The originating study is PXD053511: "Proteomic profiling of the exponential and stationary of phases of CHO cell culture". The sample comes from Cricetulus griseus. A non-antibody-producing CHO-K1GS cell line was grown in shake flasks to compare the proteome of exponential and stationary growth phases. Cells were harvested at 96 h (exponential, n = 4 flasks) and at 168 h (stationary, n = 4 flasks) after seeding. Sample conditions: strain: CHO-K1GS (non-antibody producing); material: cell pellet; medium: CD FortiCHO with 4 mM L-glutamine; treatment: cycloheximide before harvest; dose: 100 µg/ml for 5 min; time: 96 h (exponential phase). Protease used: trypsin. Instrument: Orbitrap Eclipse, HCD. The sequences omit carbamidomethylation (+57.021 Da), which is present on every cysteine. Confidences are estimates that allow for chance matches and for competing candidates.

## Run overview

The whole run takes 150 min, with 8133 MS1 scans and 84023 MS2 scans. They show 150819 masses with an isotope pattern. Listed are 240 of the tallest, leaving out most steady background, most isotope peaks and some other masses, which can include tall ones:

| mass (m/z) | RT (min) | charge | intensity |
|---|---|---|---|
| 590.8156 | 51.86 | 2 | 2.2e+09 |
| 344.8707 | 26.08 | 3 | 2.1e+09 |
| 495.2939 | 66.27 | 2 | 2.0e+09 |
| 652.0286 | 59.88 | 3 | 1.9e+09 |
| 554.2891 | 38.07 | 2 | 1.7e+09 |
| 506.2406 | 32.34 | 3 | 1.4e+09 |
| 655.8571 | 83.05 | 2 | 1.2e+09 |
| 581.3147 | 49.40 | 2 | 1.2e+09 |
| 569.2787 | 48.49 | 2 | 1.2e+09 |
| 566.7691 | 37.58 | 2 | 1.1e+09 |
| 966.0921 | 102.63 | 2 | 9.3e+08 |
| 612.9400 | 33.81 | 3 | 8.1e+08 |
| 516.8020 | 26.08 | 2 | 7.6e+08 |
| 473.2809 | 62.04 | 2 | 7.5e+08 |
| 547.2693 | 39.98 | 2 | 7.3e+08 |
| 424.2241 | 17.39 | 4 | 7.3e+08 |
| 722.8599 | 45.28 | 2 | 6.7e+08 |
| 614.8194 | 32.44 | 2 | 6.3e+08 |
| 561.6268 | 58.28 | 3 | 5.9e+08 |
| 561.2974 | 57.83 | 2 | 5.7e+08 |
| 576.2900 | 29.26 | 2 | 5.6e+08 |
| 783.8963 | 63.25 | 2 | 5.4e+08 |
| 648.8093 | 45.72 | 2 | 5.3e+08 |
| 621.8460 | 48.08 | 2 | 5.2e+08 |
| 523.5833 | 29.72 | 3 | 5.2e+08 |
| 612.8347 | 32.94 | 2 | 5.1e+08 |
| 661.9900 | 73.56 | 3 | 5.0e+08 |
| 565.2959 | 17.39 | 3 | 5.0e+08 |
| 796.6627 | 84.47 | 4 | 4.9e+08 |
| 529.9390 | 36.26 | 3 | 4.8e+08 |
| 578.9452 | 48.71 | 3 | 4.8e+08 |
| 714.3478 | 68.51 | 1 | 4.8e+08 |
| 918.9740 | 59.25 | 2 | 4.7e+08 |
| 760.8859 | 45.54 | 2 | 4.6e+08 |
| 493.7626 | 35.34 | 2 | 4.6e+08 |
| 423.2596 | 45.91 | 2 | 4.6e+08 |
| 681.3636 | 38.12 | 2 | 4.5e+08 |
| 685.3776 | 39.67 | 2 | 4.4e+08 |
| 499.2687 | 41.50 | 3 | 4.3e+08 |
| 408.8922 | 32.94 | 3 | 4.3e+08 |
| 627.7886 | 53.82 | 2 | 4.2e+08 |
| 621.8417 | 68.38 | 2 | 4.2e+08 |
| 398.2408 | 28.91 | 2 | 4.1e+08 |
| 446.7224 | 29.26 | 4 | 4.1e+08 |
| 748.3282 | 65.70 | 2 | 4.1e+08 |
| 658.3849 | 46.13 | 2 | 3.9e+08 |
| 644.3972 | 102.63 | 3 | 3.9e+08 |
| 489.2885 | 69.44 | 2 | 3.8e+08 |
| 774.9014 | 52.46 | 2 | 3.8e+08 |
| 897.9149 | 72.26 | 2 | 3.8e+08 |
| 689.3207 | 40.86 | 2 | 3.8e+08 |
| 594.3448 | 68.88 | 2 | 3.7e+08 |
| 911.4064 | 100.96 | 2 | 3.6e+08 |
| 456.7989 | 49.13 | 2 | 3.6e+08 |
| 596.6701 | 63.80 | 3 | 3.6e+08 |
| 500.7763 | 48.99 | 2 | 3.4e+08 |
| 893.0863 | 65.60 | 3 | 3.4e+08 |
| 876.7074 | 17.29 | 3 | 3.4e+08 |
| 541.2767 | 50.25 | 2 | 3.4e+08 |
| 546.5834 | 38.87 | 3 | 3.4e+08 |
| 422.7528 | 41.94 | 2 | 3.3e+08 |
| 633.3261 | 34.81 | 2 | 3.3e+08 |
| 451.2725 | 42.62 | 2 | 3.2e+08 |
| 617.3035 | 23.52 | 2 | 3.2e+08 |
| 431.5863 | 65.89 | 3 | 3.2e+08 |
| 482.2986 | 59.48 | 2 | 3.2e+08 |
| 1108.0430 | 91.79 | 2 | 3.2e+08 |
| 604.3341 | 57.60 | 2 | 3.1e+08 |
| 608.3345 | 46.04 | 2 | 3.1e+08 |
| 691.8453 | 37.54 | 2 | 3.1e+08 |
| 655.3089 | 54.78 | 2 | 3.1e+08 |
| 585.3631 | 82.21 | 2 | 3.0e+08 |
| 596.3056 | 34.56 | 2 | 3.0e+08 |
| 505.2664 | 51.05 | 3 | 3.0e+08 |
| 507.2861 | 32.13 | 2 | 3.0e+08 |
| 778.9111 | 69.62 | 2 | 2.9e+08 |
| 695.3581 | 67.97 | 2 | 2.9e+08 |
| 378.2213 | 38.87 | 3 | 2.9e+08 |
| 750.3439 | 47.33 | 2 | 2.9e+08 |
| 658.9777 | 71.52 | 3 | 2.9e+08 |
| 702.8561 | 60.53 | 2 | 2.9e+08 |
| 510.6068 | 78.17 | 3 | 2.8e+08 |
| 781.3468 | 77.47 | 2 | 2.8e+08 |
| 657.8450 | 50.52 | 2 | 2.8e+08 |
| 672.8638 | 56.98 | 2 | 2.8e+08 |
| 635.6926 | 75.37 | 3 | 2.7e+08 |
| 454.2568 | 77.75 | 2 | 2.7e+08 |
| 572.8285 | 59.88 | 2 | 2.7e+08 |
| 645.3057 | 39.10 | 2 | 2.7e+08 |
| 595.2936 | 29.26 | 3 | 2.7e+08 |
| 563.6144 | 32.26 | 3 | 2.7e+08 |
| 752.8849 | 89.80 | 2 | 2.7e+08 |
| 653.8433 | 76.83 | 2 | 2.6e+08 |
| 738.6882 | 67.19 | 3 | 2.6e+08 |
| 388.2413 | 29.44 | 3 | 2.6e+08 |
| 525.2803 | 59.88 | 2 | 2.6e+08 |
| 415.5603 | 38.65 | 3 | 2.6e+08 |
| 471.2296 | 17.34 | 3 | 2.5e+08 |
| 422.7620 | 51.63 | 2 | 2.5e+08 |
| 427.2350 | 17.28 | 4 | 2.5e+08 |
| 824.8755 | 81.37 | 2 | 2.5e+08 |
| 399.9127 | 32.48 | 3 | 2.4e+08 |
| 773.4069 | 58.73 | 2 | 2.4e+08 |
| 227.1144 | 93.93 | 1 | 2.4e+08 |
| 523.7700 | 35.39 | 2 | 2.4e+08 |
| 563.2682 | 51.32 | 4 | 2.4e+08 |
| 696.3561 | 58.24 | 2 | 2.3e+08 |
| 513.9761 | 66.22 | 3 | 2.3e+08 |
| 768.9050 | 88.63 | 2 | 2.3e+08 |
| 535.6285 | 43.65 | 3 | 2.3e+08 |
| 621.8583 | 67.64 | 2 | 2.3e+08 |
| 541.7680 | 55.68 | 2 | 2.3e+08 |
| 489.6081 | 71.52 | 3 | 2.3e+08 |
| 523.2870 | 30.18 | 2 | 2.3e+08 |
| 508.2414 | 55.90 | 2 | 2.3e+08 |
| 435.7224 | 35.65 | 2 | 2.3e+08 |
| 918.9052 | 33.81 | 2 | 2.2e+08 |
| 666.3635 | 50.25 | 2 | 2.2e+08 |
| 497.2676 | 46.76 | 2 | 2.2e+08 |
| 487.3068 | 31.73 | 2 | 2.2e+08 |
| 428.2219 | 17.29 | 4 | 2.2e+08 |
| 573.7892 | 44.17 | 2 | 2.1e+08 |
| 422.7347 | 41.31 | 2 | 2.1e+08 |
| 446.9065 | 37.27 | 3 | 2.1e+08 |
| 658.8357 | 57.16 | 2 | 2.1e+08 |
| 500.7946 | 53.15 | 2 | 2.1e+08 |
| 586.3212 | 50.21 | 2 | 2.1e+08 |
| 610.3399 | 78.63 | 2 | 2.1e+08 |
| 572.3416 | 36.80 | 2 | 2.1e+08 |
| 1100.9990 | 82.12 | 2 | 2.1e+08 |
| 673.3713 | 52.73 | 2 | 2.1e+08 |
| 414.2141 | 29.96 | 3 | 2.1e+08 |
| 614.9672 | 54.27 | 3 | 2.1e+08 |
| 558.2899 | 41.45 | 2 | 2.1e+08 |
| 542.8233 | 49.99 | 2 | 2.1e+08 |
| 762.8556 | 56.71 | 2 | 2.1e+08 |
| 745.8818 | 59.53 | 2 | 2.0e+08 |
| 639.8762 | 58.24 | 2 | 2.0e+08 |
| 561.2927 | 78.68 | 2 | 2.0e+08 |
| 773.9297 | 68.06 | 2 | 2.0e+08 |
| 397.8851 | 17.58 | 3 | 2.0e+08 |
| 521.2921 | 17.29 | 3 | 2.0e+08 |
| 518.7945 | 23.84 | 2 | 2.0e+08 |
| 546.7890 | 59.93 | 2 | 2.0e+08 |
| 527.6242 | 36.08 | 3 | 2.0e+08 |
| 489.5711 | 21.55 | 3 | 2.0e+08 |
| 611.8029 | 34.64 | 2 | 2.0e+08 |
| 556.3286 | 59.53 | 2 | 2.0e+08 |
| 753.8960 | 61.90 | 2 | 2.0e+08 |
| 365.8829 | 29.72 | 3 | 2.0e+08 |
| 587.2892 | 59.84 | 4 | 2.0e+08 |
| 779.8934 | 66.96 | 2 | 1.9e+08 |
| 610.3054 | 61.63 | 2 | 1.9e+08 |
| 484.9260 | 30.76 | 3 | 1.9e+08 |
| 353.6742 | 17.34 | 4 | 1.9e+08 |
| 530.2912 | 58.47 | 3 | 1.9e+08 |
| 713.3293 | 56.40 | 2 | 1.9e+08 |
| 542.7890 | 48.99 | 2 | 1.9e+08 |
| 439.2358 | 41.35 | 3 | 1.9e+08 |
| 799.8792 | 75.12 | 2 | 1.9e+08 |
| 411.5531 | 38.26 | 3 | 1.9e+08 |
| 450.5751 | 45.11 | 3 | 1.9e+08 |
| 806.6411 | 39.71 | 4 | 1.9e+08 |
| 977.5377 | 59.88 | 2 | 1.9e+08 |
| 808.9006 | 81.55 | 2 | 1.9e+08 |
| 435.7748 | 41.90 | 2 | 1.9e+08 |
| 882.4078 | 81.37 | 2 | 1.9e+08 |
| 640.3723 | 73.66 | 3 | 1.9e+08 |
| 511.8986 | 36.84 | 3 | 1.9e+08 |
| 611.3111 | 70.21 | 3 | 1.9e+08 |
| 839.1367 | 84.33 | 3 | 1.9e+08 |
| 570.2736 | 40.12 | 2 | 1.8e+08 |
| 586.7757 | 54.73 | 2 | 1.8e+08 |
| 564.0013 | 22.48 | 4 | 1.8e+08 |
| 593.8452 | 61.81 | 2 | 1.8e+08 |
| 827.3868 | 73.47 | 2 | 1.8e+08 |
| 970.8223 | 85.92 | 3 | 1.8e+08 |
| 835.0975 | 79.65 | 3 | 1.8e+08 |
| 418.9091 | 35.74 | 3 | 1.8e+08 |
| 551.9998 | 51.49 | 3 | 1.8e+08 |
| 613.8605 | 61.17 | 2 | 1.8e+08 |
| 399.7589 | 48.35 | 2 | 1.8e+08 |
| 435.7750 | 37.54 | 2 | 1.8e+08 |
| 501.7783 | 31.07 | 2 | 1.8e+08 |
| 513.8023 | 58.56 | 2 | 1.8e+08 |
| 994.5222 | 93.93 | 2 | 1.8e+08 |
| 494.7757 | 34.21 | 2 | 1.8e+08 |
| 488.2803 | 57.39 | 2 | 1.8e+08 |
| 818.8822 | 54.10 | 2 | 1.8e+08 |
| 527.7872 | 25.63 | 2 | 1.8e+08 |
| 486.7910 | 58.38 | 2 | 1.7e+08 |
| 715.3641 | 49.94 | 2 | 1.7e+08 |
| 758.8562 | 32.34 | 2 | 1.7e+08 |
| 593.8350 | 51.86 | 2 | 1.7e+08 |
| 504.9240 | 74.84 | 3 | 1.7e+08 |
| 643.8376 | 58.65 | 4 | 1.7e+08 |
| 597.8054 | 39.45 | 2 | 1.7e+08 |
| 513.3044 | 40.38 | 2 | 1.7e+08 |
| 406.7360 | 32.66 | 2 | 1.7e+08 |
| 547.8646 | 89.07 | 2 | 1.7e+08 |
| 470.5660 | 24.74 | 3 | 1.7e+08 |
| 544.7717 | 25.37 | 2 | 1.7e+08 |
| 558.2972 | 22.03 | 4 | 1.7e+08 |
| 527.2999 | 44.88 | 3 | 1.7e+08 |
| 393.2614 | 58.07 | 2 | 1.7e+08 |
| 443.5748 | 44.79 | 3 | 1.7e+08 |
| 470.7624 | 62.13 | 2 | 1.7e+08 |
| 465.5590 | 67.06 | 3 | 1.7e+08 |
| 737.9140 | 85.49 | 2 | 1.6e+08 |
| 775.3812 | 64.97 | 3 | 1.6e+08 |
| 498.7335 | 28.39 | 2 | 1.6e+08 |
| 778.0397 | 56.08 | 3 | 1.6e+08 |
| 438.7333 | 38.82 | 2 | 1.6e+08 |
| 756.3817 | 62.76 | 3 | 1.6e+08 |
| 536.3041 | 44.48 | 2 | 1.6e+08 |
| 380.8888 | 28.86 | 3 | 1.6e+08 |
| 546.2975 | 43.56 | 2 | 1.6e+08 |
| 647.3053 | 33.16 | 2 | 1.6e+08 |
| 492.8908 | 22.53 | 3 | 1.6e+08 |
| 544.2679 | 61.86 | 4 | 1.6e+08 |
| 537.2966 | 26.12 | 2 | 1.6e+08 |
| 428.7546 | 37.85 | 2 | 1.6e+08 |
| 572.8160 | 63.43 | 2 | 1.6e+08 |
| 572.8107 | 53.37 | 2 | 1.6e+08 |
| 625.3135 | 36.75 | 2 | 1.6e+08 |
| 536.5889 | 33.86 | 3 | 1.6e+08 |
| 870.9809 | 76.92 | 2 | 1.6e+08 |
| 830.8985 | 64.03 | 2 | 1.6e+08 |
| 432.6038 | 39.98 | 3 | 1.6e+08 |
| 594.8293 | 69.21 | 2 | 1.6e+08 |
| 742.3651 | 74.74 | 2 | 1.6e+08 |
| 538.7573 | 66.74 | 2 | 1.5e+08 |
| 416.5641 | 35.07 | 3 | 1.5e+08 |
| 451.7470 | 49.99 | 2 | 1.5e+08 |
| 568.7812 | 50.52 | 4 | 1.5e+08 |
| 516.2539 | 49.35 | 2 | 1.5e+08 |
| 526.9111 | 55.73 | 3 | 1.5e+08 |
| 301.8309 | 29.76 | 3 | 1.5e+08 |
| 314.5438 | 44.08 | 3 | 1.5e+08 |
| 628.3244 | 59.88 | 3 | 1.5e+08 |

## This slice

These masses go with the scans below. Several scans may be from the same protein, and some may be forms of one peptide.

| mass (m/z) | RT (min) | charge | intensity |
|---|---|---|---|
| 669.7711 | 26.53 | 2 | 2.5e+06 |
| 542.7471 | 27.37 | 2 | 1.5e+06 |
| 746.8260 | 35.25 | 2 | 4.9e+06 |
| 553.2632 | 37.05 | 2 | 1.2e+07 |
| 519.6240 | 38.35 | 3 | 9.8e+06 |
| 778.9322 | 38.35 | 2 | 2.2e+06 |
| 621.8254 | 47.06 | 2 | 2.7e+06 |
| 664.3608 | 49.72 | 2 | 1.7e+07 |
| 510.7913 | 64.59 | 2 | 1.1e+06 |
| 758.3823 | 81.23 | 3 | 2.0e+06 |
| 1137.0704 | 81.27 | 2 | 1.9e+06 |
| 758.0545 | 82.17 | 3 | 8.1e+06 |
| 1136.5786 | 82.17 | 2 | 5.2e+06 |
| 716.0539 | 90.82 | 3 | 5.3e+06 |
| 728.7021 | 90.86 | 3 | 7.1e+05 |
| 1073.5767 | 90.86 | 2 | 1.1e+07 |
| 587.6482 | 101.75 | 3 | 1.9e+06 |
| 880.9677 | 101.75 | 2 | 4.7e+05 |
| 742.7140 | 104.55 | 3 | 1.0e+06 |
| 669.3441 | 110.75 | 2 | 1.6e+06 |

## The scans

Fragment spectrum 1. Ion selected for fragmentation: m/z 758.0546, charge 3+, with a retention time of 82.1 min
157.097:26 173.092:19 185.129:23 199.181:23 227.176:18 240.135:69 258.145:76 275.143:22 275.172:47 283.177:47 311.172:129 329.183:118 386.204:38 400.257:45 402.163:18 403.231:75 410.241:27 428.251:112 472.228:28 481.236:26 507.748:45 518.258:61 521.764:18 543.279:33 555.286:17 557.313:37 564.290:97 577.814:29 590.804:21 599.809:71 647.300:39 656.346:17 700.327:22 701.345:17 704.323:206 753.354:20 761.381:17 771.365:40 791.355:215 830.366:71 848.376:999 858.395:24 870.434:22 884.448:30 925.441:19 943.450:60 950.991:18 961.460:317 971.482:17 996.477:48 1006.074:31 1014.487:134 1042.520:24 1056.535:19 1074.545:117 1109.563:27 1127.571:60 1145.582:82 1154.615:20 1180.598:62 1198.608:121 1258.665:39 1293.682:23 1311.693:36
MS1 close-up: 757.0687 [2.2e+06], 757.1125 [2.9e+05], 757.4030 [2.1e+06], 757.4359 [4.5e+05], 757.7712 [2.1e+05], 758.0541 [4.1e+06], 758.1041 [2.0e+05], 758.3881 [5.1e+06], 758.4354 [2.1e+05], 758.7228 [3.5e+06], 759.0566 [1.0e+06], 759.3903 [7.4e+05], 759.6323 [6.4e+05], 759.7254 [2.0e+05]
Plausible peptides:
#1 GVTAVDGTANGALALLGSGEDQGAK | 0.99
Peak identities:
mz,ion
157.10,b2
173.09,int TA
185.13,int AL
199.18,int LL-CO
227.18,int LL
240.14,b3-H2O
258.15,b3
275.17,y3
311.17,b4-H2O
329.18,b4
386.20,y4-NH3
400.26,a5
403.23,y4
410.24,b5-H2O
428.25,b5
472.23,y10-H2O²⁺
481.24,y10²⁺
518.26,y5
543.28,b6
564.29,y12-H2O²⁺
647.30,y6
656.35,y14-H2O²⁺
701.35,b8
704.32,y7
791.36,y8
830.37,y9-H2O
848.38,y9
925.44,b11-H2O
943.45,b11
961.46,y10
996.48,b12-H2O
1014.49,b12
1056.54,y11-H2O
1074.55,y11
1109.56,b13-H2O
1127.57,b13
1145.58,y12
1180.60,b14-H2O
1198.61,b14
1258.67,y13
1293.68,b15-H2O
1311.69,b15

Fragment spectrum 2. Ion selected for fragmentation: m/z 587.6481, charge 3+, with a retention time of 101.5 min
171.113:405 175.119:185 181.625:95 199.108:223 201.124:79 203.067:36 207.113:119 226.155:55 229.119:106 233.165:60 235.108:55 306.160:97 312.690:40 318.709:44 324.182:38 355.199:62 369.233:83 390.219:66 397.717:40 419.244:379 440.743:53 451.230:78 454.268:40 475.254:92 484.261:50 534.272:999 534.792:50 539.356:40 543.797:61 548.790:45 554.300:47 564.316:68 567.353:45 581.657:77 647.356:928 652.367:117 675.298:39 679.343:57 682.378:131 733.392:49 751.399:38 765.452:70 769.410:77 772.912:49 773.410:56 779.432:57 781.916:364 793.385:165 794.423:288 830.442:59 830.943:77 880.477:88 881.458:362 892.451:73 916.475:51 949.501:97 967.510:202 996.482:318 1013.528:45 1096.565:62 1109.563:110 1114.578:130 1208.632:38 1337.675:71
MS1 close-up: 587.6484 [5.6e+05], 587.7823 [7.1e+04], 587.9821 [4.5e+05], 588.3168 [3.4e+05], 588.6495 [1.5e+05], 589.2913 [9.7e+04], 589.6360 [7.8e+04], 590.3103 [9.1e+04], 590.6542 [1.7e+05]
Plausible peptides:
#1 TPPKEVLDSFLDLMR | 0.99
Peak identities:
mz,ion
171.11,a2
175.12,y1
199.11,b2
201.12,int EV-CO
203.07,int DS
207.11,int SF-CO
226.16,int PK
229.12,int EV
235.11,int SF
306.16,y2
324.18,y5²⁺
355.20,int PKE
397.72,y6²⁺
419.24,y3
440.74,b8²⁺
454.27,int PKEV
475.25,b9-H2O²⁺
484.26,b9²⁺
534.27,y4
548.79,b10-H2O²⁺
567.35,int PKEVL
647.36,y5
652.37,b6
682.38,int PKEVLD
733.39,y12²⁺
765.45,b7
772.91,y13-H2O²⁺
773.41,y13-NH3²⁺
781.92,y13²⁺
794.42,y6
830.44,y14²⁺
830.94,y14²⁺ iso1
880.48,b8
881.46,y7
949.50,b9-H2O
967.51,b9
996.48,y8
1096.57,b10-H2O
1109.56,y9
1114.58,b10
1208.63,y10
1337.68,y11

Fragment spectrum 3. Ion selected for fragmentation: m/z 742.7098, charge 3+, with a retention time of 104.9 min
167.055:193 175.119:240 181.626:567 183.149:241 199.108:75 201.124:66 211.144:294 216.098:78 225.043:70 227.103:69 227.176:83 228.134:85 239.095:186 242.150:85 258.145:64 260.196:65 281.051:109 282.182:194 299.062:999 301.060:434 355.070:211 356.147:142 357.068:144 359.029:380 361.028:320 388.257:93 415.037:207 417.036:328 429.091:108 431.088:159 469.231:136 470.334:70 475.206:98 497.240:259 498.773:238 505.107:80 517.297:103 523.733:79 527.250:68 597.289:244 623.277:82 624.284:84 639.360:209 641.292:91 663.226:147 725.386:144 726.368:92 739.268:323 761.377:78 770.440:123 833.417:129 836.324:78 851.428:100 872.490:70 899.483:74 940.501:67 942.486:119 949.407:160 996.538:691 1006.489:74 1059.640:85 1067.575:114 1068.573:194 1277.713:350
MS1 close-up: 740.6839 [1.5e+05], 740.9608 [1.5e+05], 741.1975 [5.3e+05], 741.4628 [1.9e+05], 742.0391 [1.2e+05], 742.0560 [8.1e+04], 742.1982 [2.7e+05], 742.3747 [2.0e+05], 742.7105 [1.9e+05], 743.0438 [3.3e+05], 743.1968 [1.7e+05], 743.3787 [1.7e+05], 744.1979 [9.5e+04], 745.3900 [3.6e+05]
Plausible peptides:
#1 NETS[Phospho]LNPLPLAPEEGNPLLK | 0.85
#2 NET[Phospho]SLNPLPLAPEEGNPLLK | 0.10
The doubt is over which residue is modified.
Peak identities, assuming the first:
mz,ion
216.10,a2
260.20,y2
282.18,int PLA
356.15,int PEE
470.33,y4
498.77,y9²⁺
527.25,b5-H3PO4
639.36,y12²⁺
641.29,b6-H3PO4
739.27,b6
770.44,y7
836.32,b7
851.43,b8-H3PO4
899.48,y8
949.41,b8
996.54,y9
1067.58,y10
1277.71,y12

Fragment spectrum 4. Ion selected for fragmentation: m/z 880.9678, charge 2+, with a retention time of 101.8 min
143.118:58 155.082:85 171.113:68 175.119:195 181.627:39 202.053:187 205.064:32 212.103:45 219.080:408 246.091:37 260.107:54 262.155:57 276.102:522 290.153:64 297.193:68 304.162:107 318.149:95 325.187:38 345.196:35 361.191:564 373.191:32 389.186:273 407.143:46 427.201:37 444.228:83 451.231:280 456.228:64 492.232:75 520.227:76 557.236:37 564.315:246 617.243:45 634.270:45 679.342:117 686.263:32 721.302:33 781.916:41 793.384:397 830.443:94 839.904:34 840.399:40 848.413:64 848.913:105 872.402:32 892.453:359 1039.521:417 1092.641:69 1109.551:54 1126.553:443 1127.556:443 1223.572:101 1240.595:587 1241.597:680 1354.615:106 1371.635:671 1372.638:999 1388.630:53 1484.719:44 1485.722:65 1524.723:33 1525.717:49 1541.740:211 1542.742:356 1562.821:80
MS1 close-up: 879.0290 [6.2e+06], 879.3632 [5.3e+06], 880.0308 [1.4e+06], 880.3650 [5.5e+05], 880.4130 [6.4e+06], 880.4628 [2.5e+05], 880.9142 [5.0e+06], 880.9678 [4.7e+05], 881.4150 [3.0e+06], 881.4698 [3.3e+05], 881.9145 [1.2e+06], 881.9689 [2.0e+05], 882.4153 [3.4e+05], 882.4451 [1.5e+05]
The same neutral mass as scan 2, at another charge and at about the same time. Recurring here: that scan's y1, y13²⁺ and y14²⁺.
Plausible peptides:
#1 TPPKEVLDSFLDLMR | 0.65
#2 M[Oxidation]AVRERAVAAMAALER | 0.05
#3 none of these | 0.30
The evidence is split between these peptides.
Peak identities, assuming the first:
mz,ion
171.11,a2
175.12,y1
781.92,y13²⁺
830.44,y14²⁺
1562.82,y13

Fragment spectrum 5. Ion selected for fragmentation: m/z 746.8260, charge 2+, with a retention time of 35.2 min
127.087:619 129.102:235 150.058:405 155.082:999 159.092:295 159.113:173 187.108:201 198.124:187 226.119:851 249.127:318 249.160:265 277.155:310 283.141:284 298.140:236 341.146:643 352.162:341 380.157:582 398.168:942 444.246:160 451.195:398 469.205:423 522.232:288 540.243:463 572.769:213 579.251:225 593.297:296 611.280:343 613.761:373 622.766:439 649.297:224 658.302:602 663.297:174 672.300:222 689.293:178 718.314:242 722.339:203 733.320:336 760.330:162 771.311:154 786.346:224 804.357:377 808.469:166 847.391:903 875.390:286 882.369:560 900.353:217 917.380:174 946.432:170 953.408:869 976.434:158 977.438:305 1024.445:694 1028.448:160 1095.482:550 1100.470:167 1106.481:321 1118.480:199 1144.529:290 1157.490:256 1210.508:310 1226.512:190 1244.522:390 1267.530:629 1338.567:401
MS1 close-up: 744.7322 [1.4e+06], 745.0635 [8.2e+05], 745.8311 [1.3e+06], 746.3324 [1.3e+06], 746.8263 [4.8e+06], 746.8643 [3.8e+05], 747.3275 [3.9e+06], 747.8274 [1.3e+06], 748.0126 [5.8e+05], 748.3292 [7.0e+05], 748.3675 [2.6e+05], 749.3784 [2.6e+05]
Plausible peptides:
#1 GPAGDAAACEKESVM | 0.99
Peak identities:
mz,ion
127.09,a2
150.06,y1
155.08,b2
159.11,int SV-CO
187.11,int SV
198.12,a3
226.12,b3
249.13,y2
283.14,b4
341.15,int PAGD
380.16,b5-H2O
398.17,b5
444.25,int KESV
451.20,b6-H2O
469.21,b6
522.23,b7-H2O
540.24,b7
579.25,b12²⁺
593.30,y5
611.28,b8
613.76,b13-H2O²⁺
622.77,b13²⁺
663.30,b14-H2O²⁺
672.30,b14²⁺
718.31,y14²⁺
722.34,y6
771.31,b9
882.37,y7
900.35,b10
953.41,y8
1024.45,y9
1028.45,b11
1095.48,y10
1157.49,b12
1210.51,y11
1226.51,b13-H2O
1244.52,b13
1267.53,y12
1338.57,y13

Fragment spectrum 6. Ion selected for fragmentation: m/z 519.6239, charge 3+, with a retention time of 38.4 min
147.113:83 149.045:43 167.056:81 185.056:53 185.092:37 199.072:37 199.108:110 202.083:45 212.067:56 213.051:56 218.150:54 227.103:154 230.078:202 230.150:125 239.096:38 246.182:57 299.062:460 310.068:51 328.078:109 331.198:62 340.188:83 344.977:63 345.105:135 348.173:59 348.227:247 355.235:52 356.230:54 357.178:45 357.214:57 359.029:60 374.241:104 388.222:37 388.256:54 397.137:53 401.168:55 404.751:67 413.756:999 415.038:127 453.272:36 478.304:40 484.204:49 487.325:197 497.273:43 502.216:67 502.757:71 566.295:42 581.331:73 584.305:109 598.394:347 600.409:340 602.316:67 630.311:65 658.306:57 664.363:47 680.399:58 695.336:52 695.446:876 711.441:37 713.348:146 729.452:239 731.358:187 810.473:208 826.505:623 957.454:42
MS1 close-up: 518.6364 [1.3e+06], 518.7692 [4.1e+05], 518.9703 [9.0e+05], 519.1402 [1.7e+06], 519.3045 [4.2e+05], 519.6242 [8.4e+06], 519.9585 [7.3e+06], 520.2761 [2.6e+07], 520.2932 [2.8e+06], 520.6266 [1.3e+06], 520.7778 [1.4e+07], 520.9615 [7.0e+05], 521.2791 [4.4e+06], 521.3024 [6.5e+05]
Plausible peptides:
#1 TKTPSSEPELIQVK | 0.99
Peak identities:
mz,ion
147.11,y1
185.09,int PS
199.11,int TP
227.10,int EP
230.15,b2
246.18,y2
331.20,b3
340.19,int PEL
355.24,int LIQ
356.23,y3-H2O
357.18,b7-H2O²⁺
357.21,y3-NH3
374.24,y3
401.17,int PSSE
404.75,y7-H2O²⁺
413.76,y7²⁺
453.27,int PELI
487.33,y4
497.27,b5-H2O
581.33,int PELIQ
584.31,b6-H2O
600.41,y5
602.32,b6
664.36,y12²⁺
680.40,int PELIQV
711.44,y6-H2O
713.35,b7-H2O
729.45,y6
731.36,b7
826.51,y7
957.45,b9
Likely interfering peptide: DNDPPIAVAK, charge 2, m/z 520.28; its peaks: y2 218.15, b2 230.08, b3 345.11, y4 388.26, y6 598.39, y7 695.45, y8 810.47

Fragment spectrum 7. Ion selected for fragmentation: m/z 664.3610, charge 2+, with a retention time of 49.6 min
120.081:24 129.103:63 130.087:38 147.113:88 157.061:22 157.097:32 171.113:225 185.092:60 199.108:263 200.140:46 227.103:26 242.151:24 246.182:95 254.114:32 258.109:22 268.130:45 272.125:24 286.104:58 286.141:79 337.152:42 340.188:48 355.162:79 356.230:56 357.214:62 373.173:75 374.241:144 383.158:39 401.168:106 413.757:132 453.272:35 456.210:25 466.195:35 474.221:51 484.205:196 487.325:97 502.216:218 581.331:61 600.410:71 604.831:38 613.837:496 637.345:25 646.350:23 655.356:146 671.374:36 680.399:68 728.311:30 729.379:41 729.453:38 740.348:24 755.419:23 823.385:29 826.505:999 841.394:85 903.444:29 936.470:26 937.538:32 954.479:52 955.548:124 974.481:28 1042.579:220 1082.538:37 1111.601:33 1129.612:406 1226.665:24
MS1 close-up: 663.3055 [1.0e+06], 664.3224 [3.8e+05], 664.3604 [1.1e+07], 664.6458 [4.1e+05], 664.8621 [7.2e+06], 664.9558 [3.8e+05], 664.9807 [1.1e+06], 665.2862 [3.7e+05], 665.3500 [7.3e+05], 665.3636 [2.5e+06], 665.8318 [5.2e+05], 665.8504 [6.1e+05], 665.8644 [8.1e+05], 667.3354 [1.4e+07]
Compared with scan 6, the neutral mass is about 229.14 Da lighter. Shared peaks include scan 6's y1, y2, y3, y4, y5, y6, y7 and y7²⁺. Shifted by that mass: scan 6's b6 to 373.17 (b4 here), b7 to 502.22 (b5 here), b9 to 728.31 (b7 here).
Plausible peptides:
#1 TPSSEPELIQVK | 0.99
Peak identities:
mz,ion
129.10,y1-H2O
130.09,y1-NH3
147.11,y1
157.10,int PS-CO
171.11,a2
185.09,int PS
199.11,b2
227.10,int EP
242.15,int IQ
246.18,y2
254.11,int PSS-H2O
268.13,b3-H2O
272.13,int PSS
286.14,b3
340.19,int PEL
355.16,b4-H2O
356.23,y3-H2O
357.21,y3-NH3
373.17,b4
374.24,y3
401.17,int PSSE
413.76,y7²⁺
453.27,int PELI
474.22,a5
484.21,b5-H2O
487.33,y4
502.22,b5
581.33,int PELIQ
600.41,y5
604.83,y11-H2O²⁺
613.84,y11²⁺
655.36,precursor-H2O²⁺
680.40,int PELIQV
728.31,b7
729.45,y6
823.39,b8-H2O
826.51,y7
841.39,b8
936.47,b9-H2O
937.54,y8-H2O
954.48,b9
955.55,y8
1042.58,y9
1082.54,b10
1111.60,y10-H2O
1129.61,y10
1226.67,y11

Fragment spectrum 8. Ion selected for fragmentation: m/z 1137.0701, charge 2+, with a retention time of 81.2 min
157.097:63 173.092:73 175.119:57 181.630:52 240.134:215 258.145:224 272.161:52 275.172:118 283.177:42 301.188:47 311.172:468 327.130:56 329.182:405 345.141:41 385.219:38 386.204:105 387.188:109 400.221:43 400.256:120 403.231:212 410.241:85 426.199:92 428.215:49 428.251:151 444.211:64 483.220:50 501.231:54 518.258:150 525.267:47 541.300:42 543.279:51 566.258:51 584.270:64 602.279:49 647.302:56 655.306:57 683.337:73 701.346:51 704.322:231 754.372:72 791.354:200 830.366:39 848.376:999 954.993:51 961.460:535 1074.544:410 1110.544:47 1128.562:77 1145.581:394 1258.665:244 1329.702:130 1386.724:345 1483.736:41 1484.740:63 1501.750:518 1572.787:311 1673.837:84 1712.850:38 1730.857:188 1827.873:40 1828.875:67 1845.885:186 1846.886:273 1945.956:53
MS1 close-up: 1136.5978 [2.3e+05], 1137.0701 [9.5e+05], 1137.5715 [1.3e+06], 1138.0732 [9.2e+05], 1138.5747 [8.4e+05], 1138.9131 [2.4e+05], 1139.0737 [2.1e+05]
Compared with scan 1, this peptide measures about 0.98 Da heavier. Shared peaks include that scan's y6, y7, y8, y9, y10, y11, y12 and y13. Moved by the same mass: scan 1's b13 to 1128.56.
Plausible peptides:
#1 GVTAVDGTAN[Deamidated]GALALLGSGEDQGAK | 0.99
Peak identities:
mz,ion
157.10,b2
173.09,int TA
240.13,b3-H2O
258.15,b3
272.16,int VTA
275.17,y3
301.19,a4
311.17,b4-H2O
329.18,b4
345.14,int DGTA
385.22,y4-H2O
386.20,y4-NH3
387.19,int TAVD
400.26,a5
403.23,y4
410.24,b5-H2O
428.25,b5
501.23,y5-NH3
518.26,y5
525.27,b6-H2O
543.28,b6
647.30,y6
683.34,b8-H2O
701.35,b8
704.32,y7
754.37,b9-H2O
791.35,y8
830.37,y9-H2O
848.38,y9
961.46,y10
1074.54,y11
1110.54,b13-H2O
1128.56,b13
1145.58,y12
1258.67,y13
1329.70,y14
1386.72,y15
1483.74,y16-H2O
1484.74,y16-H2O iso1
1501.75,y16
1572.79,y17
1673.84,y18
1712.85,y19-H2O
1730.86,y19
1827.87,y20-H2O
1828.88,y20-H2O iso1
1845.89,y20
1846.89,y20 iso1

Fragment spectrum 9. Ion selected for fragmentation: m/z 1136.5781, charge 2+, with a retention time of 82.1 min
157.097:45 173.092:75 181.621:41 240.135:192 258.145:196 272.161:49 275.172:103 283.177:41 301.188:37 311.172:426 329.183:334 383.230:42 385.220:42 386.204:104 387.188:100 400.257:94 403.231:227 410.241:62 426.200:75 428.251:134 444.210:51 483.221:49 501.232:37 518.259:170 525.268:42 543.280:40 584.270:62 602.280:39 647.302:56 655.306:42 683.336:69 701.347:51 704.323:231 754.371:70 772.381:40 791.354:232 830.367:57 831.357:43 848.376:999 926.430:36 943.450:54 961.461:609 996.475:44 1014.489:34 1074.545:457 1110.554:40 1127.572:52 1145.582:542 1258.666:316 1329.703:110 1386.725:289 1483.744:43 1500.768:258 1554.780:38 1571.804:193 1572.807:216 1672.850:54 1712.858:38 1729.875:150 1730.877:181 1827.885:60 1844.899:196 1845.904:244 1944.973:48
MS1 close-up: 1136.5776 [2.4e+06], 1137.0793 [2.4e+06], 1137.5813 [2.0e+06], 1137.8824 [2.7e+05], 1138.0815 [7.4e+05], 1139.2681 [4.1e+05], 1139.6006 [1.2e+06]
Same neutral mass as scan 1, in a different charge state and at about the same time. Recurring here: that scan's y6, y7, y8, y9, y10, y11, y12 and y13.
Plausible peptides:
#1 GVTAVDGTANGALALLGSGEDQGAK | 0.99
Peak identities:
mz,ion
157.10,b2
173.09,int TA
240.14,b3-H2O
258.15,b3
272.16,int VTA
275.17,y3
301.19,a4
311.17,b4-H2O
329.18,b4
385.22,y4-H2O
386.20,y4-NH3
387.19,int TAVD
400.26,a5
403.23,y4
410.24,b5-H2O
428.25,b5
501.23,y5-NH3
518.26,y5
525.27,b6-H2O
543.28,b6
647.30,y6
683.34,b8-H2O
701.35,b8
704.32,y7
754.37,b9-H2O
772.38,b9
791.35,y8
830.37,y9-H2O
831.36,y9-NH3
848.38,y9
926.43,b11-NH3
943.45,b11
961.46,y10
996.48,b12-H2O
1014.49,b12
1074.55,y11
1110.55,b13-NH3
1127.57,b13
1145.58,y12
1258.67,y13
1329.70,y14
1386.73,y15
1483.74,y16-NH3
1500.77,y16
1554.78,y17-NH3
1571.80,y17
1572.81,y17 iso1
1672.85,y18
1712.86,y19-NH3
1729.88,y19
1730.88,y19 iso1
1827.89,y20-NH3
1844.90,y20
1845.90,y20 iso1

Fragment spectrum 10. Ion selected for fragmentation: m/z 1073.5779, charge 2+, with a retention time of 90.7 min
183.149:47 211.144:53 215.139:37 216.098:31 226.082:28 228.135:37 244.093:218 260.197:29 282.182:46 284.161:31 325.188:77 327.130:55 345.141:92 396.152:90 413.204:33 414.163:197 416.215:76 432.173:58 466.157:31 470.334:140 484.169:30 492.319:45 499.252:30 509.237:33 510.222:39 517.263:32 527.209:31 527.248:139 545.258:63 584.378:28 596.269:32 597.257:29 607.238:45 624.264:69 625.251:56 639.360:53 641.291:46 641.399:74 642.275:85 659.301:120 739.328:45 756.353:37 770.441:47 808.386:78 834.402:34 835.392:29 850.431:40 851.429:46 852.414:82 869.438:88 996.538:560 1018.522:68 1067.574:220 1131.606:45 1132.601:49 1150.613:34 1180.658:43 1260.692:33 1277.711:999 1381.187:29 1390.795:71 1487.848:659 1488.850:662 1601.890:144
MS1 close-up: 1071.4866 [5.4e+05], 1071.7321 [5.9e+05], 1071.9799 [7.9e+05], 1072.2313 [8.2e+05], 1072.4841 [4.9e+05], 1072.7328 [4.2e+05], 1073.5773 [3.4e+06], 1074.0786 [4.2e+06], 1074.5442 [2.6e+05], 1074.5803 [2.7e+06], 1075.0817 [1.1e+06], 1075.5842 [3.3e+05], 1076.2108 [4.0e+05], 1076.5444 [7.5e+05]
Compared with scan 3, this peptide measures about 79.97 Da lighter. Recurring here: scan 3's y2, y4, y7, y9, y10, y12 and y12²⁺. Moved by the same mass: that scan's b6 to 659.30, b7 to 756.35, b8 to 869.44.
Plausible peptides:
#1 NETSLNPLPLAPEEGNPLLK | 0.99
Peak identities:
mz,ion
183.15,int PL-CO
211.14,int PL
216.10,a2
226.08,b2-H2O
228.14,int LN
244.09,b2
260.20,y2
282.18,int PLA
325.19,int LNP
327.13,b3-H2O
345.14,b3
414.16,b4-H2O
416.22,int TSLN
432.17,b4
470.33,y4
492.32,int PLPLA
517.26,a5
527.21,int PEEGN
527.25,b5-H2O
545.26,b5
584.38,y5
624.26,int PEEGNP
639.36,y12²⁺
641.29,b6-H2O
641.40,y6
642.28,b6-NH3
659.30,b6
739.33,b7-NH3
756.35,b7
770.44,y7
851.43,b8-H2O
852.41,b8-NH3
869.44,b8
996.54,y9
1067.57,y10
1132.60,b11-H2O
1150.61,b11
1180.66,y11
1260.69,y12-NH3
1277.71,y12
1390.80,y13
1487.85,y14
1488.85,y14 iso1
1601.89,y15

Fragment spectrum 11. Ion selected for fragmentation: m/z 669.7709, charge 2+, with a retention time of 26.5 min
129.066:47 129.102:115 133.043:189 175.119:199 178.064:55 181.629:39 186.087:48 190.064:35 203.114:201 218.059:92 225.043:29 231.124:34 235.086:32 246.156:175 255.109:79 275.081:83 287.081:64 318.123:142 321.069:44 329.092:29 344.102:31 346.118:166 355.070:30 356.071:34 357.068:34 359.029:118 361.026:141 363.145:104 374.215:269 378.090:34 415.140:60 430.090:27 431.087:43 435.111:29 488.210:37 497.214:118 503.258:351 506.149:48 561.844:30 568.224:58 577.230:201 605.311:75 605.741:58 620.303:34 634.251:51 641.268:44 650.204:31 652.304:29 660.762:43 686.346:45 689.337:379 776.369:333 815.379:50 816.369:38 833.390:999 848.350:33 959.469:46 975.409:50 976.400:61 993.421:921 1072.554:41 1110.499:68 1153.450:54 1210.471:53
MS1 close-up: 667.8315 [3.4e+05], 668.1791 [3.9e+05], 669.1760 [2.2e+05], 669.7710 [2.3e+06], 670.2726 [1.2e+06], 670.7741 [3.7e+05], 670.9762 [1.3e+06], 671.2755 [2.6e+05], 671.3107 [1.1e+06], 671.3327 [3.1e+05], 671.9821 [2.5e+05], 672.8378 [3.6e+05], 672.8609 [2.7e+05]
Plausible peptides:
#1 AGGCCGSWEQAR | 0.99
Peak identities:
mz,ion
129.07,b2
133.04,immonium C(cam)
175.12,y1
186.09,b3
190.06,int GC-CO
218.06,int GC
246.16,y2
275.08,int GGC
318.12,a4
321.07,int CC
346.12,b4
374.22,y3
378.09,int GCC
435.11,int GGCC
488.21,y8-H2O²⁺
497.21,y8²⁺
503.26,y4
506.15,b5
568.22,y9-H2O²⁺
577.23,y9²⁺
605.74,y10²⁺
634.25,y11²⁺
650.20,b7
660.76,precursor-H2O²⁺
689.34,y5
776.37,y6
815.38,y7-H2O
816.37,y7-NH3
833.39,y7
975.41,y8-H2O
976.40,y8-NH3
993.42,y8
1153.45,y9
1210.47,y10

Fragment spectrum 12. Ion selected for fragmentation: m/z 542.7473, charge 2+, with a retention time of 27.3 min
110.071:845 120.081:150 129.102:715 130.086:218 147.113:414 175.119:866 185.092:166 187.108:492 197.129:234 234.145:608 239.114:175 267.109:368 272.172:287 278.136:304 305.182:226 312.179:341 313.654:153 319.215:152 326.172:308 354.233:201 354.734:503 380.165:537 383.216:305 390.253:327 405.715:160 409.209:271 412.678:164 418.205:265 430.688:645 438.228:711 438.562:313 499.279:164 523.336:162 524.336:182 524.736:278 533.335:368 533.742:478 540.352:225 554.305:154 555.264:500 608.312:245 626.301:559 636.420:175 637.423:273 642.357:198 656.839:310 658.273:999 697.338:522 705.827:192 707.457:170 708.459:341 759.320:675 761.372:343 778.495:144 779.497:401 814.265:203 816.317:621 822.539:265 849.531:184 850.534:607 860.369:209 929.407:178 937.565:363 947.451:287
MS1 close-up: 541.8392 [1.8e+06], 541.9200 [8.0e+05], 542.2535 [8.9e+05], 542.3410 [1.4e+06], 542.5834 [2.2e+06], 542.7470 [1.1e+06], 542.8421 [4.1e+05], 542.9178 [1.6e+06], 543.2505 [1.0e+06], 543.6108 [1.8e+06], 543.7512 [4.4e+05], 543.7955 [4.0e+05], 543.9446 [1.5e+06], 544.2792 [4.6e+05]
Plausible peptides:
#1 [Gln->pyro-Glu]-QLTTDCAHR | 0.99
Peak identities:
mz,ion
110.07,immonium H
175.12,y1
197.13,a2
312.18,y2
326.17,b3
380.17,y6²⁺
383.22,y3
409.21,b4-H2O
430.69,y7²⁺
533.74,precursor-H2O²⁺
658.27,y5
759.32,y6
860.37,y7
Likely interfering peptide: HEAFESDLAAHQDR, charge 3, m/z 542.58; its peaks: b2 267.11, y3 418.21, y4 555.26, y5 626.30, y6 697.34, b7 816.32, b8 929.41

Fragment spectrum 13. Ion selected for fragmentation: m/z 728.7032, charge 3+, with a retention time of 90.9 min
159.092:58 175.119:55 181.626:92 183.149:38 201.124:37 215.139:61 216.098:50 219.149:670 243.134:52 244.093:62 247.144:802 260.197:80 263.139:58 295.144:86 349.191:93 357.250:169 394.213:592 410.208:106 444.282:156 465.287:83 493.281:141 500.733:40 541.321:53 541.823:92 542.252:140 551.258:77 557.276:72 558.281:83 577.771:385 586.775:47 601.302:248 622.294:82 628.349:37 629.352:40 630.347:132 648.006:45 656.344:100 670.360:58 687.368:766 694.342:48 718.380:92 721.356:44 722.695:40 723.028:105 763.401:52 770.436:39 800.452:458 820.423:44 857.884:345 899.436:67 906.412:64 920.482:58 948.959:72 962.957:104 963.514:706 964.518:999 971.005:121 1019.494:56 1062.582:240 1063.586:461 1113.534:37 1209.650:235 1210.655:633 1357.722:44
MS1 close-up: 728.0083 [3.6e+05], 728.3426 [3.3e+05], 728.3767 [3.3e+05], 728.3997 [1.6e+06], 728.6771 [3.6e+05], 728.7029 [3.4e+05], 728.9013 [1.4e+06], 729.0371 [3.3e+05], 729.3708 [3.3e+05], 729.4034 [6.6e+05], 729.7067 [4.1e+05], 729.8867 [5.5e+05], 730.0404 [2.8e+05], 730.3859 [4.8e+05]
Plausible peptides: no reliable match

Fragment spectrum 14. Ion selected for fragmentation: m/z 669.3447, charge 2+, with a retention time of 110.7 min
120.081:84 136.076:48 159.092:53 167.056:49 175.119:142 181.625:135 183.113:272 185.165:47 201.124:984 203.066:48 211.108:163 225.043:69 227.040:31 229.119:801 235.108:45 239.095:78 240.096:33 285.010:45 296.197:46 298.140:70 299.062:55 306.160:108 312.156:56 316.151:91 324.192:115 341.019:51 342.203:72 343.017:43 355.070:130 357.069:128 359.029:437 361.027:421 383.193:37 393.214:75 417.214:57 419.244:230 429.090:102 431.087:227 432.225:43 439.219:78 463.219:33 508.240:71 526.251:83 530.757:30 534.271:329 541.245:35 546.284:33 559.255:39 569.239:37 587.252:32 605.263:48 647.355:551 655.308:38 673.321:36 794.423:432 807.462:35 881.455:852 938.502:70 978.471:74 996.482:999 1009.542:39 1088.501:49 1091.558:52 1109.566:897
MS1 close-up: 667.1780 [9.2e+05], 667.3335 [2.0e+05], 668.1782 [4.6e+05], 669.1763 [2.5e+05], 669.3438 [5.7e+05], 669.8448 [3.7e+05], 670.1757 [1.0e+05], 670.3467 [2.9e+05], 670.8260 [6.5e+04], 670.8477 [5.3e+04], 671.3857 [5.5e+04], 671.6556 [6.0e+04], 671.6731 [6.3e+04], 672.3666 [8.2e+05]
Against scan 2, the neutral mass is about 423.25 Da lighter. Recurring here: that scan's y2, y3, y4, y5, y6, y7, y8 and y9. Shifted by that mass: that scan's b6 to 229.12 (b2 here), b7 to 342.20 (b3 here).
Plausible peptides:
#1 EVLDSFLDLMR | 0.99
Peak identities:
mz,ion
120.08,immonium F
175.12,y1
201.12,a2
203.07,int DS
211.11,b2-H2O
229.12,b2
235.11,int SF
298.14,int LDS-H2O
306.16,y2
316.15,int LDS
324.19,b3-H2O
342.20,b3
419.24,y3
432.23,y7-H2O²⁺
439.22,b4-H2O
463.22,int LDSF
526.25,b5-H2O
534.27,y4
546.28,y9-H2O²⁺
647.36,y5
673.32,b6-H2O
794.42,y6
881.46,y7
978.47,y8-H2O
996.48,y8
1091.56,y9-H2O
1109.57,y9

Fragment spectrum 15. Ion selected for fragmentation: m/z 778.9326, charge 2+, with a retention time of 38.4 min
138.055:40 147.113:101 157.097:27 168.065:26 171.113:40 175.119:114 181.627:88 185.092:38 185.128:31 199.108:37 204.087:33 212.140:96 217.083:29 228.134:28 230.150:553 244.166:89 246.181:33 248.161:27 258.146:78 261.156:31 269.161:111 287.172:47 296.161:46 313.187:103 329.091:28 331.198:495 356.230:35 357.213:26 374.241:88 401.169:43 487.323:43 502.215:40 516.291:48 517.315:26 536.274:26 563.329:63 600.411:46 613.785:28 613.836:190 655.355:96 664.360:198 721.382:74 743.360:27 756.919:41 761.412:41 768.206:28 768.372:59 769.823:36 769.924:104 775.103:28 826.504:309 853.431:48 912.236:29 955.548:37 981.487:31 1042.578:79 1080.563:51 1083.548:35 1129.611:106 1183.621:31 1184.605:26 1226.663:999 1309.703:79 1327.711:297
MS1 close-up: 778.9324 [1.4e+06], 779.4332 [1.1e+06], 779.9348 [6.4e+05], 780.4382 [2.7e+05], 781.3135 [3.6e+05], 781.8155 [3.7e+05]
The same neutral mass as scan 6, at another charge and at about the same time. The peaks in common include that scan's b3, y1, y2, y3, y4, y5, y7 and y12²⁺.
Plausible peptides:
#1 TKTPSSEPELIQVK | 0.99
Peak identities:
mz,ion
147.11,y1
157.10,int PS-CO
171.11,int TP-CO
185.09,int PS
199.11,int TP
212.14,b2-H2O
217.08,int SE
228.13,int QV
230.15,b2
246.18,y2
313.19,b3-H2O
331.20,b3
356.23,y3-H2O
357.21,y3-NH3
374.24,y3
401.17,int PSSE
487.32,y4
600.41,y5
613.84,y11²⁺
655.36,y12-H2O²⁺
664.36,y12²⁺
769.92,precursor-H2O²⁺
826.50,y7
955.55,y8
1042.58,y9
1129.61,y10
1183.62,b11
1226.66,y11
1309.70,y12-H2O
1327.71,y12

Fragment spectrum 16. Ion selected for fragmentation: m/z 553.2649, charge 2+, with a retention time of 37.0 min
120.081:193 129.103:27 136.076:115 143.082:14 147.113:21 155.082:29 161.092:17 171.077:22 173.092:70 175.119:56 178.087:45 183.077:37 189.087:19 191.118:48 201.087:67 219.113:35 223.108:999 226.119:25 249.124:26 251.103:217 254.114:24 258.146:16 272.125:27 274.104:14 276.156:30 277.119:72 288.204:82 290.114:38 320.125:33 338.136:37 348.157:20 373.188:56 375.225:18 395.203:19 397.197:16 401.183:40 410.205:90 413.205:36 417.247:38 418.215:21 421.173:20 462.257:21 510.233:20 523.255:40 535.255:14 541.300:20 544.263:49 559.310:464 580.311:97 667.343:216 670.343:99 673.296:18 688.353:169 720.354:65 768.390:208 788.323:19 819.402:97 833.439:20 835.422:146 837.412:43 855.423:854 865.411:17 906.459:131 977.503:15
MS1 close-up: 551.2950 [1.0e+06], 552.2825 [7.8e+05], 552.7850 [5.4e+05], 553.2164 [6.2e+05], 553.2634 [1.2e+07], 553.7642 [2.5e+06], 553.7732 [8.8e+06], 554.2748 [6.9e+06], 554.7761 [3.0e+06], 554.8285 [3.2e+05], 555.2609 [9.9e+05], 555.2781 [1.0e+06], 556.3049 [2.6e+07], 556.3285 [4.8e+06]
Plausible peptides:
#1 SYSTSYELR | 0.99
Peak identities:
mz,ion
136.08,immonium Y
161.09,int ST-CO
171.08,int ST-H2O
175.12,y1
189.09,int ST
223.11,a2
251.10,b2
288.20,y2
320.13,b3-H2O
338.14,b3
417.25,y3
421.17,b4-H2O
544.26,precursor-H2O²⁺
580.31,y4
667.34,y5
768.39,y6
837.41,y7-H2O
855.42,y7
Likely interfering peptide: EAAFEPSVEK, charge 2, m/z 553.77; its peaks: y1 147.11, b2 201.09, b3 272.13, y2 276.16, y3 375.23, y4 462.26, y5 559.31, y6 688.35, y7 835.42, y8 906.46, y9 977.50

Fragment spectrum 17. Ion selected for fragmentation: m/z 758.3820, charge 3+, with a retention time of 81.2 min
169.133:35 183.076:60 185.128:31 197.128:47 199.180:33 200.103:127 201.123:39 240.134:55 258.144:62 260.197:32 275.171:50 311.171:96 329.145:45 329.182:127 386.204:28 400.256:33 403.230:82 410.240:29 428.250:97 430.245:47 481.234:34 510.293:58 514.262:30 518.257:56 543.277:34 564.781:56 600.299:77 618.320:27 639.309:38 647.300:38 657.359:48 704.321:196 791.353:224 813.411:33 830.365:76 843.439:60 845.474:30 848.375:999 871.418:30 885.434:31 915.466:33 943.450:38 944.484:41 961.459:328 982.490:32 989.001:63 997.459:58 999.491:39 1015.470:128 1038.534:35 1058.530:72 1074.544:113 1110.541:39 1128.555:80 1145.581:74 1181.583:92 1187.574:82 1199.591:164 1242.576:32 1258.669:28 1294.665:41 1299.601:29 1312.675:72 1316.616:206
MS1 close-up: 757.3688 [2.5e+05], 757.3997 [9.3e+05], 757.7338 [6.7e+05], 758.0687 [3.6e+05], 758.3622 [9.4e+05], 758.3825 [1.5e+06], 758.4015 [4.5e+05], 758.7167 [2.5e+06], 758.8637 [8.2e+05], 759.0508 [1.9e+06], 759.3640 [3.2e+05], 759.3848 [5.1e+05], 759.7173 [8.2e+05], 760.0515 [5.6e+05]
The same neutral mass as scan 8, at another charge and at about the same time. Recurring here: scan 8's y6, y7, y8, y9, y10, y11, y12 and y13.
Plausible peptides:
#1 GVTAVDGTAN[Deamidated]GALALLGSGEDQGAK | 0.90
Peak identities:
mz,ion
185.13,int AL
201.12,y2-NH3
240.13,b3-H2O
258.14,b3
275.17,y3
311.17,b4-H2O
329.18,b4
386.20,y4-NH3
400.26,a5
403.23,y4
410.24,b5-H2O
428.25,b5
481.23,y10²⁺
518.26,y5
543.28,b6
564.78,y12-NH3²⁺
600.30,b7
647.30,y6
704.32,y7
791.35,y8
830.37,y9-H2O
848.38,y9
943.45,y10-H2O
961.46,y10
997.46,b12-H2O
999.49,y22-H2O²⁺
1015.47,b12
1074.54,y11
1110.54,b13-H2O
1128.56,b13
1145.58,y12
1181.58,b14-H2O
1199.59,b14
1258.67,y13
1294.67,b15-H2O
1312.68,b15

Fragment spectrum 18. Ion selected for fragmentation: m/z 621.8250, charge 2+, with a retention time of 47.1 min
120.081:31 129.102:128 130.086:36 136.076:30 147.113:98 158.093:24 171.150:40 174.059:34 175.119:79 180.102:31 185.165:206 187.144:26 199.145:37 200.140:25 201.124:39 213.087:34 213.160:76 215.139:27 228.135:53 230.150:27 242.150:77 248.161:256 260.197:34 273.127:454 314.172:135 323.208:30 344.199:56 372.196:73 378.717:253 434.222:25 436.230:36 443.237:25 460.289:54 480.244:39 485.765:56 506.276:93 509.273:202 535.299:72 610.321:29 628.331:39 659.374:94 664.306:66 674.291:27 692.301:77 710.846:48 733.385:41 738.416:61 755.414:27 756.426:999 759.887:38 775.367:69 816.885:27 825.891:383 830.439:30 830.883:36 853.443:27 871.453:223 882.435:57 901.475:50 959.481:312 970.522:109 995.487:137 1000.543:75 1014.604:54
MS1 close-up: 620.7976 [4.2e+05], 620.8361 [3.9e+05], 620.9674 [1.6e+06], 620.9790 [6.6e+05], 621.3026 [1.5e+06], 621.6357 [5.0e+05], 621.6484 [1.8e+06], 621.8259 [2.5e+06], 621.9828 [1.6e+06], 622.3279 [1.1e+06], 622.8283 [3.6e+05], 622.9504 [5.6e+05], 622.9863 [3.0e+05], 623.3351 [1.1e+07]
Plausible peptides:
#1 [Acetyl]-MVVDPPKADTK | 0.99
Peak identities:
mz,ion
129.10,y1-H2O
130.09,y1-NH3
147.11,y1
171.15,int VV-CO
174.06,b1
199.15,int VV
200.14,int KA
213.09,int DP
230.15,y2-H2O
248.16,y2
273.13,b2
314.17,int VVD
323.21,int PPK
344.20,a3
372.20,b3
378.72,y7²⁺
434.22,y4
436.23,y8²⁺
485.77,y9²⁺
509.27,int PPKAD
535.30,y10²⁺
610.32,int PPKADT
659.37,y6
738.42,y7-H2O
756.43,y7
853.44,y8-H2O
871.45,y8
970.52,y9
995.49,b9

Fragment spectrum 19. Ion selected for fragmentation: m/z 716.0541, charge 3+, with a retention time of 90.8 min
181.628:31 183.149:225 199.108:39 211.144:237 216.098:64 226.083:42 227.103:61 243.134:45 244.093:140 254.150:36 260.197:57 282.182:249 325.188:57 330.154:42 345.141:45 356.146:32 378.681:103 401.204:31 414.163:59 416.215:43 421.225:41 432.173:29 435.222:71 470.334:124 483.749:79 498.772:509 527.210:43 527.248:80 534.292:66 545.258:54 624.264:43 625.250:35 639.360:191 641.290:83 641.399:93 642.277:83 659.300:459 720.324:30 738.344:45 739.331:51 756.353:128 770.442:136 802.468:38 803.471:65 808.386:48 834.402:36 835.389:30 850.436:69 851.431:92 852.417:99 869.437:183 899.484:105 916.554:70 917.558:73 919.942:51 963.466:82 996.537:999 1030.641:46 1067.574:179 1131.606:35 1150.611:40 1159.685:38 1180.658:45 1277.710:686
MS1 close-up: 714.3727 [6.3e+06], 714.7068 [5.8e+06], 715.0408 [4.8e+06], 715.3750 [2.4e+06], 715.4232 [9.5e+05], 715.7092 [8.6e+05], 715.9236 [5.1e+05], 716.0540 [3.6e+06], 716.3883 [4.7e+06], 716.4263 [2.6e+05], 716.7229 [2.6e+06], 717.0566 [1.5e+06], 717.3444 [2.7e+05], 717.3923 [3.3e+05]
The same neutral mass as scan 10, in a different charge state and at about the same time. Recurring here: that scan's y4, y6, y7, y9, y10, y11, y12 and y12²⁺.
Plausible peptides:
#1 NETSLNPLPLAPEEGNPLLK | 0.99
Peak identities:
mz,ion
183.15,int PL-CO
199.11,int PE-CO
211.14,int PL
216.10,a2
226.08,b2-H2O
227.10,int PE
244.09,b2
260.20,y2
282.18,int PLA
325.19,int LNP
345.14,b3
356.15,int PEE
414.16,b4-H2O
416.22,int TSLN
432.17,b4
470.33,y4
498.77,y9²⁺
527.21,int PEEGN
527.25,b5-H2O
534.29,y10²⁺
545.26,b5
624.26,int PEEGNP
639.36,y12²⁺
641.29,b6-H2O
641.40,y6
642.28,b6-NH3
659.30,b6
738.34,b7-H2O
739.33,b7-NH3
756.35,b7
770.44,y7
851.43,b8-H2O
852.42,b8-NH3
869.44,b8
899.48,y8
996.54,y9
1067.57,y10
1150.61,b11
1180.66,y11
1277.71,y12

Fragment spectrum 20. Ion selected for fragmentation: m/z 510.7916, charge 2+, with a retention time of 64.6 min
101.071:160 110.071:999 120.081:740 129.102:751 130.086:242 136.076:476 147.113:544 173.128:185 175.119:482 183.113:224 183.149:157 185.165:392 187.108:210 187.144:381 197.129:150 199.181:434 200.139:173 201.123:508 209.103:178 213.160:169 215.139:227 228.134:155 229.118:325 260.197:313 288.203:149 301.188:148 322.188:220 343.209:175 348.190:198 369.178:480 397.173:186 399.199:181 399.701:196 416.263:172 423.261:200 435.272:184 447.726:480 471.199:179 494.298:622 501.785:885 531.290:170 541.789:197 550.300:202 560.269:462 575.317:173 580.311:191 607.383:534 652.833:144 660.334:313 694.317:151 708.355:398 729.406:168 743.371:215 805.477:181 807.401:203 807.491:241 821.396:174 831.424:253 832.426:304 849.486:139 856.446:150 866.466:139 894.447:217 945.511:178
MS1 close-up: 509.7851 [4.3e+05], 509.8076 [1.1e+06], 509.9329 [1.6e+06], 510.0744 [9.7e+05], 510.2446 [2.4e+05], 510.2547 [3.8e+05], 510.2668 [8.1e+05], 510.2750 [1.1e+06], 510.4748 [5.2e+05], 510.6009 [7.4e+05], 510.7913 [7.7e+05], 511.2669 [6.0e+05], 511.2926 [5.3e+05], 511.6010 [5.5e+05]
Plausible peptides:
#1 QGDIIAYLK | 0.99
Peak identities:
mz,ion
101.07,a1
129.10,y1-H2O
130.09,y1-NH3
136.08,immonium Y
147.11,y1
260.20,y2
348.19,int IAY
397.17,b4-NH3
423.26,y3
494.30,y4
501.79,precursor-H2O²⁺
580.31,b6-H2O
607.38,y5
743.37,b7-H2O

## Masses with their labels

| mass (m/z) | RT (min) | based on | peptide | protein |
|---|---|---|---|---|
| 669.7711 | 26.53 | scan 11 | AGGCCGSWEQAR | Slc1a5 |
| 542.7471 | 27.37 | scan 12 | [Gln->pyro-Glu]-QLTTDCAHR | Slc1a5 |
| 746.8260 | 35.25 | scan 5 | GPAGDAAACEKESVM | Slc1a5 |
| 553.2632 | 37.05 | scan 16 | SYSTSYELR | Slc1a5 |
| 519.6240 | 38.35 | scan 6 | TKTPSSEPELIQVK | Slc1a5 |
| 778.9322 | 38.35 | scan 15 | TKTPSSEPELIQVK | Slc1a5 |
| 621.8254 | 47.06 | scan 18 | [Acetyl]-MVVDPPKADTK | Slc1a5 |
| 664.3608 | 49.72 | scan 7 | TPSSEPELIQVK | Slc1a5 |
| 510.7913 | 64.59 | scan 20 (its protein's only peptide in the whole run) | QGDIIAYLK | Tmem192 (rests on one peptide) |
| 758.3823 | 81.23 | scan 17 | GVTAVDGTAN[Deamidated]GALALLGSGEDQGAK | Slc1a5 |
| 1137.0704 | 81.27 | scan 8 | GVTAVDGTAN[Deamidated]GALALLGSGEDQGAK | Slc1a5 |
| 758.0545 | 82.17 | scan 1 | GVTAVDGTANGALALLGSGEDQGAK | Slc1a5 |
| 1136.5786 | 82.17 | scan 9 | GVTAVDGTANGALALLGSGEDQGAK | Slc1a5 |
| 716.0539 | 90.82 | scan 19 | NETSLNPLPLAPEEGNPLLK | Slc1a5 |
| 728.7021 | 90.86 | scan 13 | unknown | - |
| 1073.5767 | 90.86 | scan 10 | NETSLNPLPLAPEEGNPLLK | Slc1a5 |
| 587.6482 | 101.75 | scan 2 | TPPKEVLDSFLDLMR | Slc1a5 |
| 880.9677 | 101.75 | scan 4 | TPPKEVLDSFLDLMR (uncertain) | Slc1a5, if the peptide is right |
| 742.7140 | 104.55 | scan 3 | NETS[Phospho]LNPLPLAPEEGNPLLK (site uncertain) | Slc1a5 |
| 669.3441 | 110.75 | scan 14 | EVLDSFLDLMR | Slc1a5 |

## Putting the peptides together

- Scans 1, 2, 3, 5, 6, 7, 8, 9, 10, 11, 12, 14, 15, 16, 17, 18 and 19: 11 peptides of Amino acid transporter (Slc1a5, A0A3L7H4J3). These scans cover residues 1-48, 176-190, 204-212, 217-225, 501-534 and 538-552 of its 552 residues. Scan 4 may belong here too.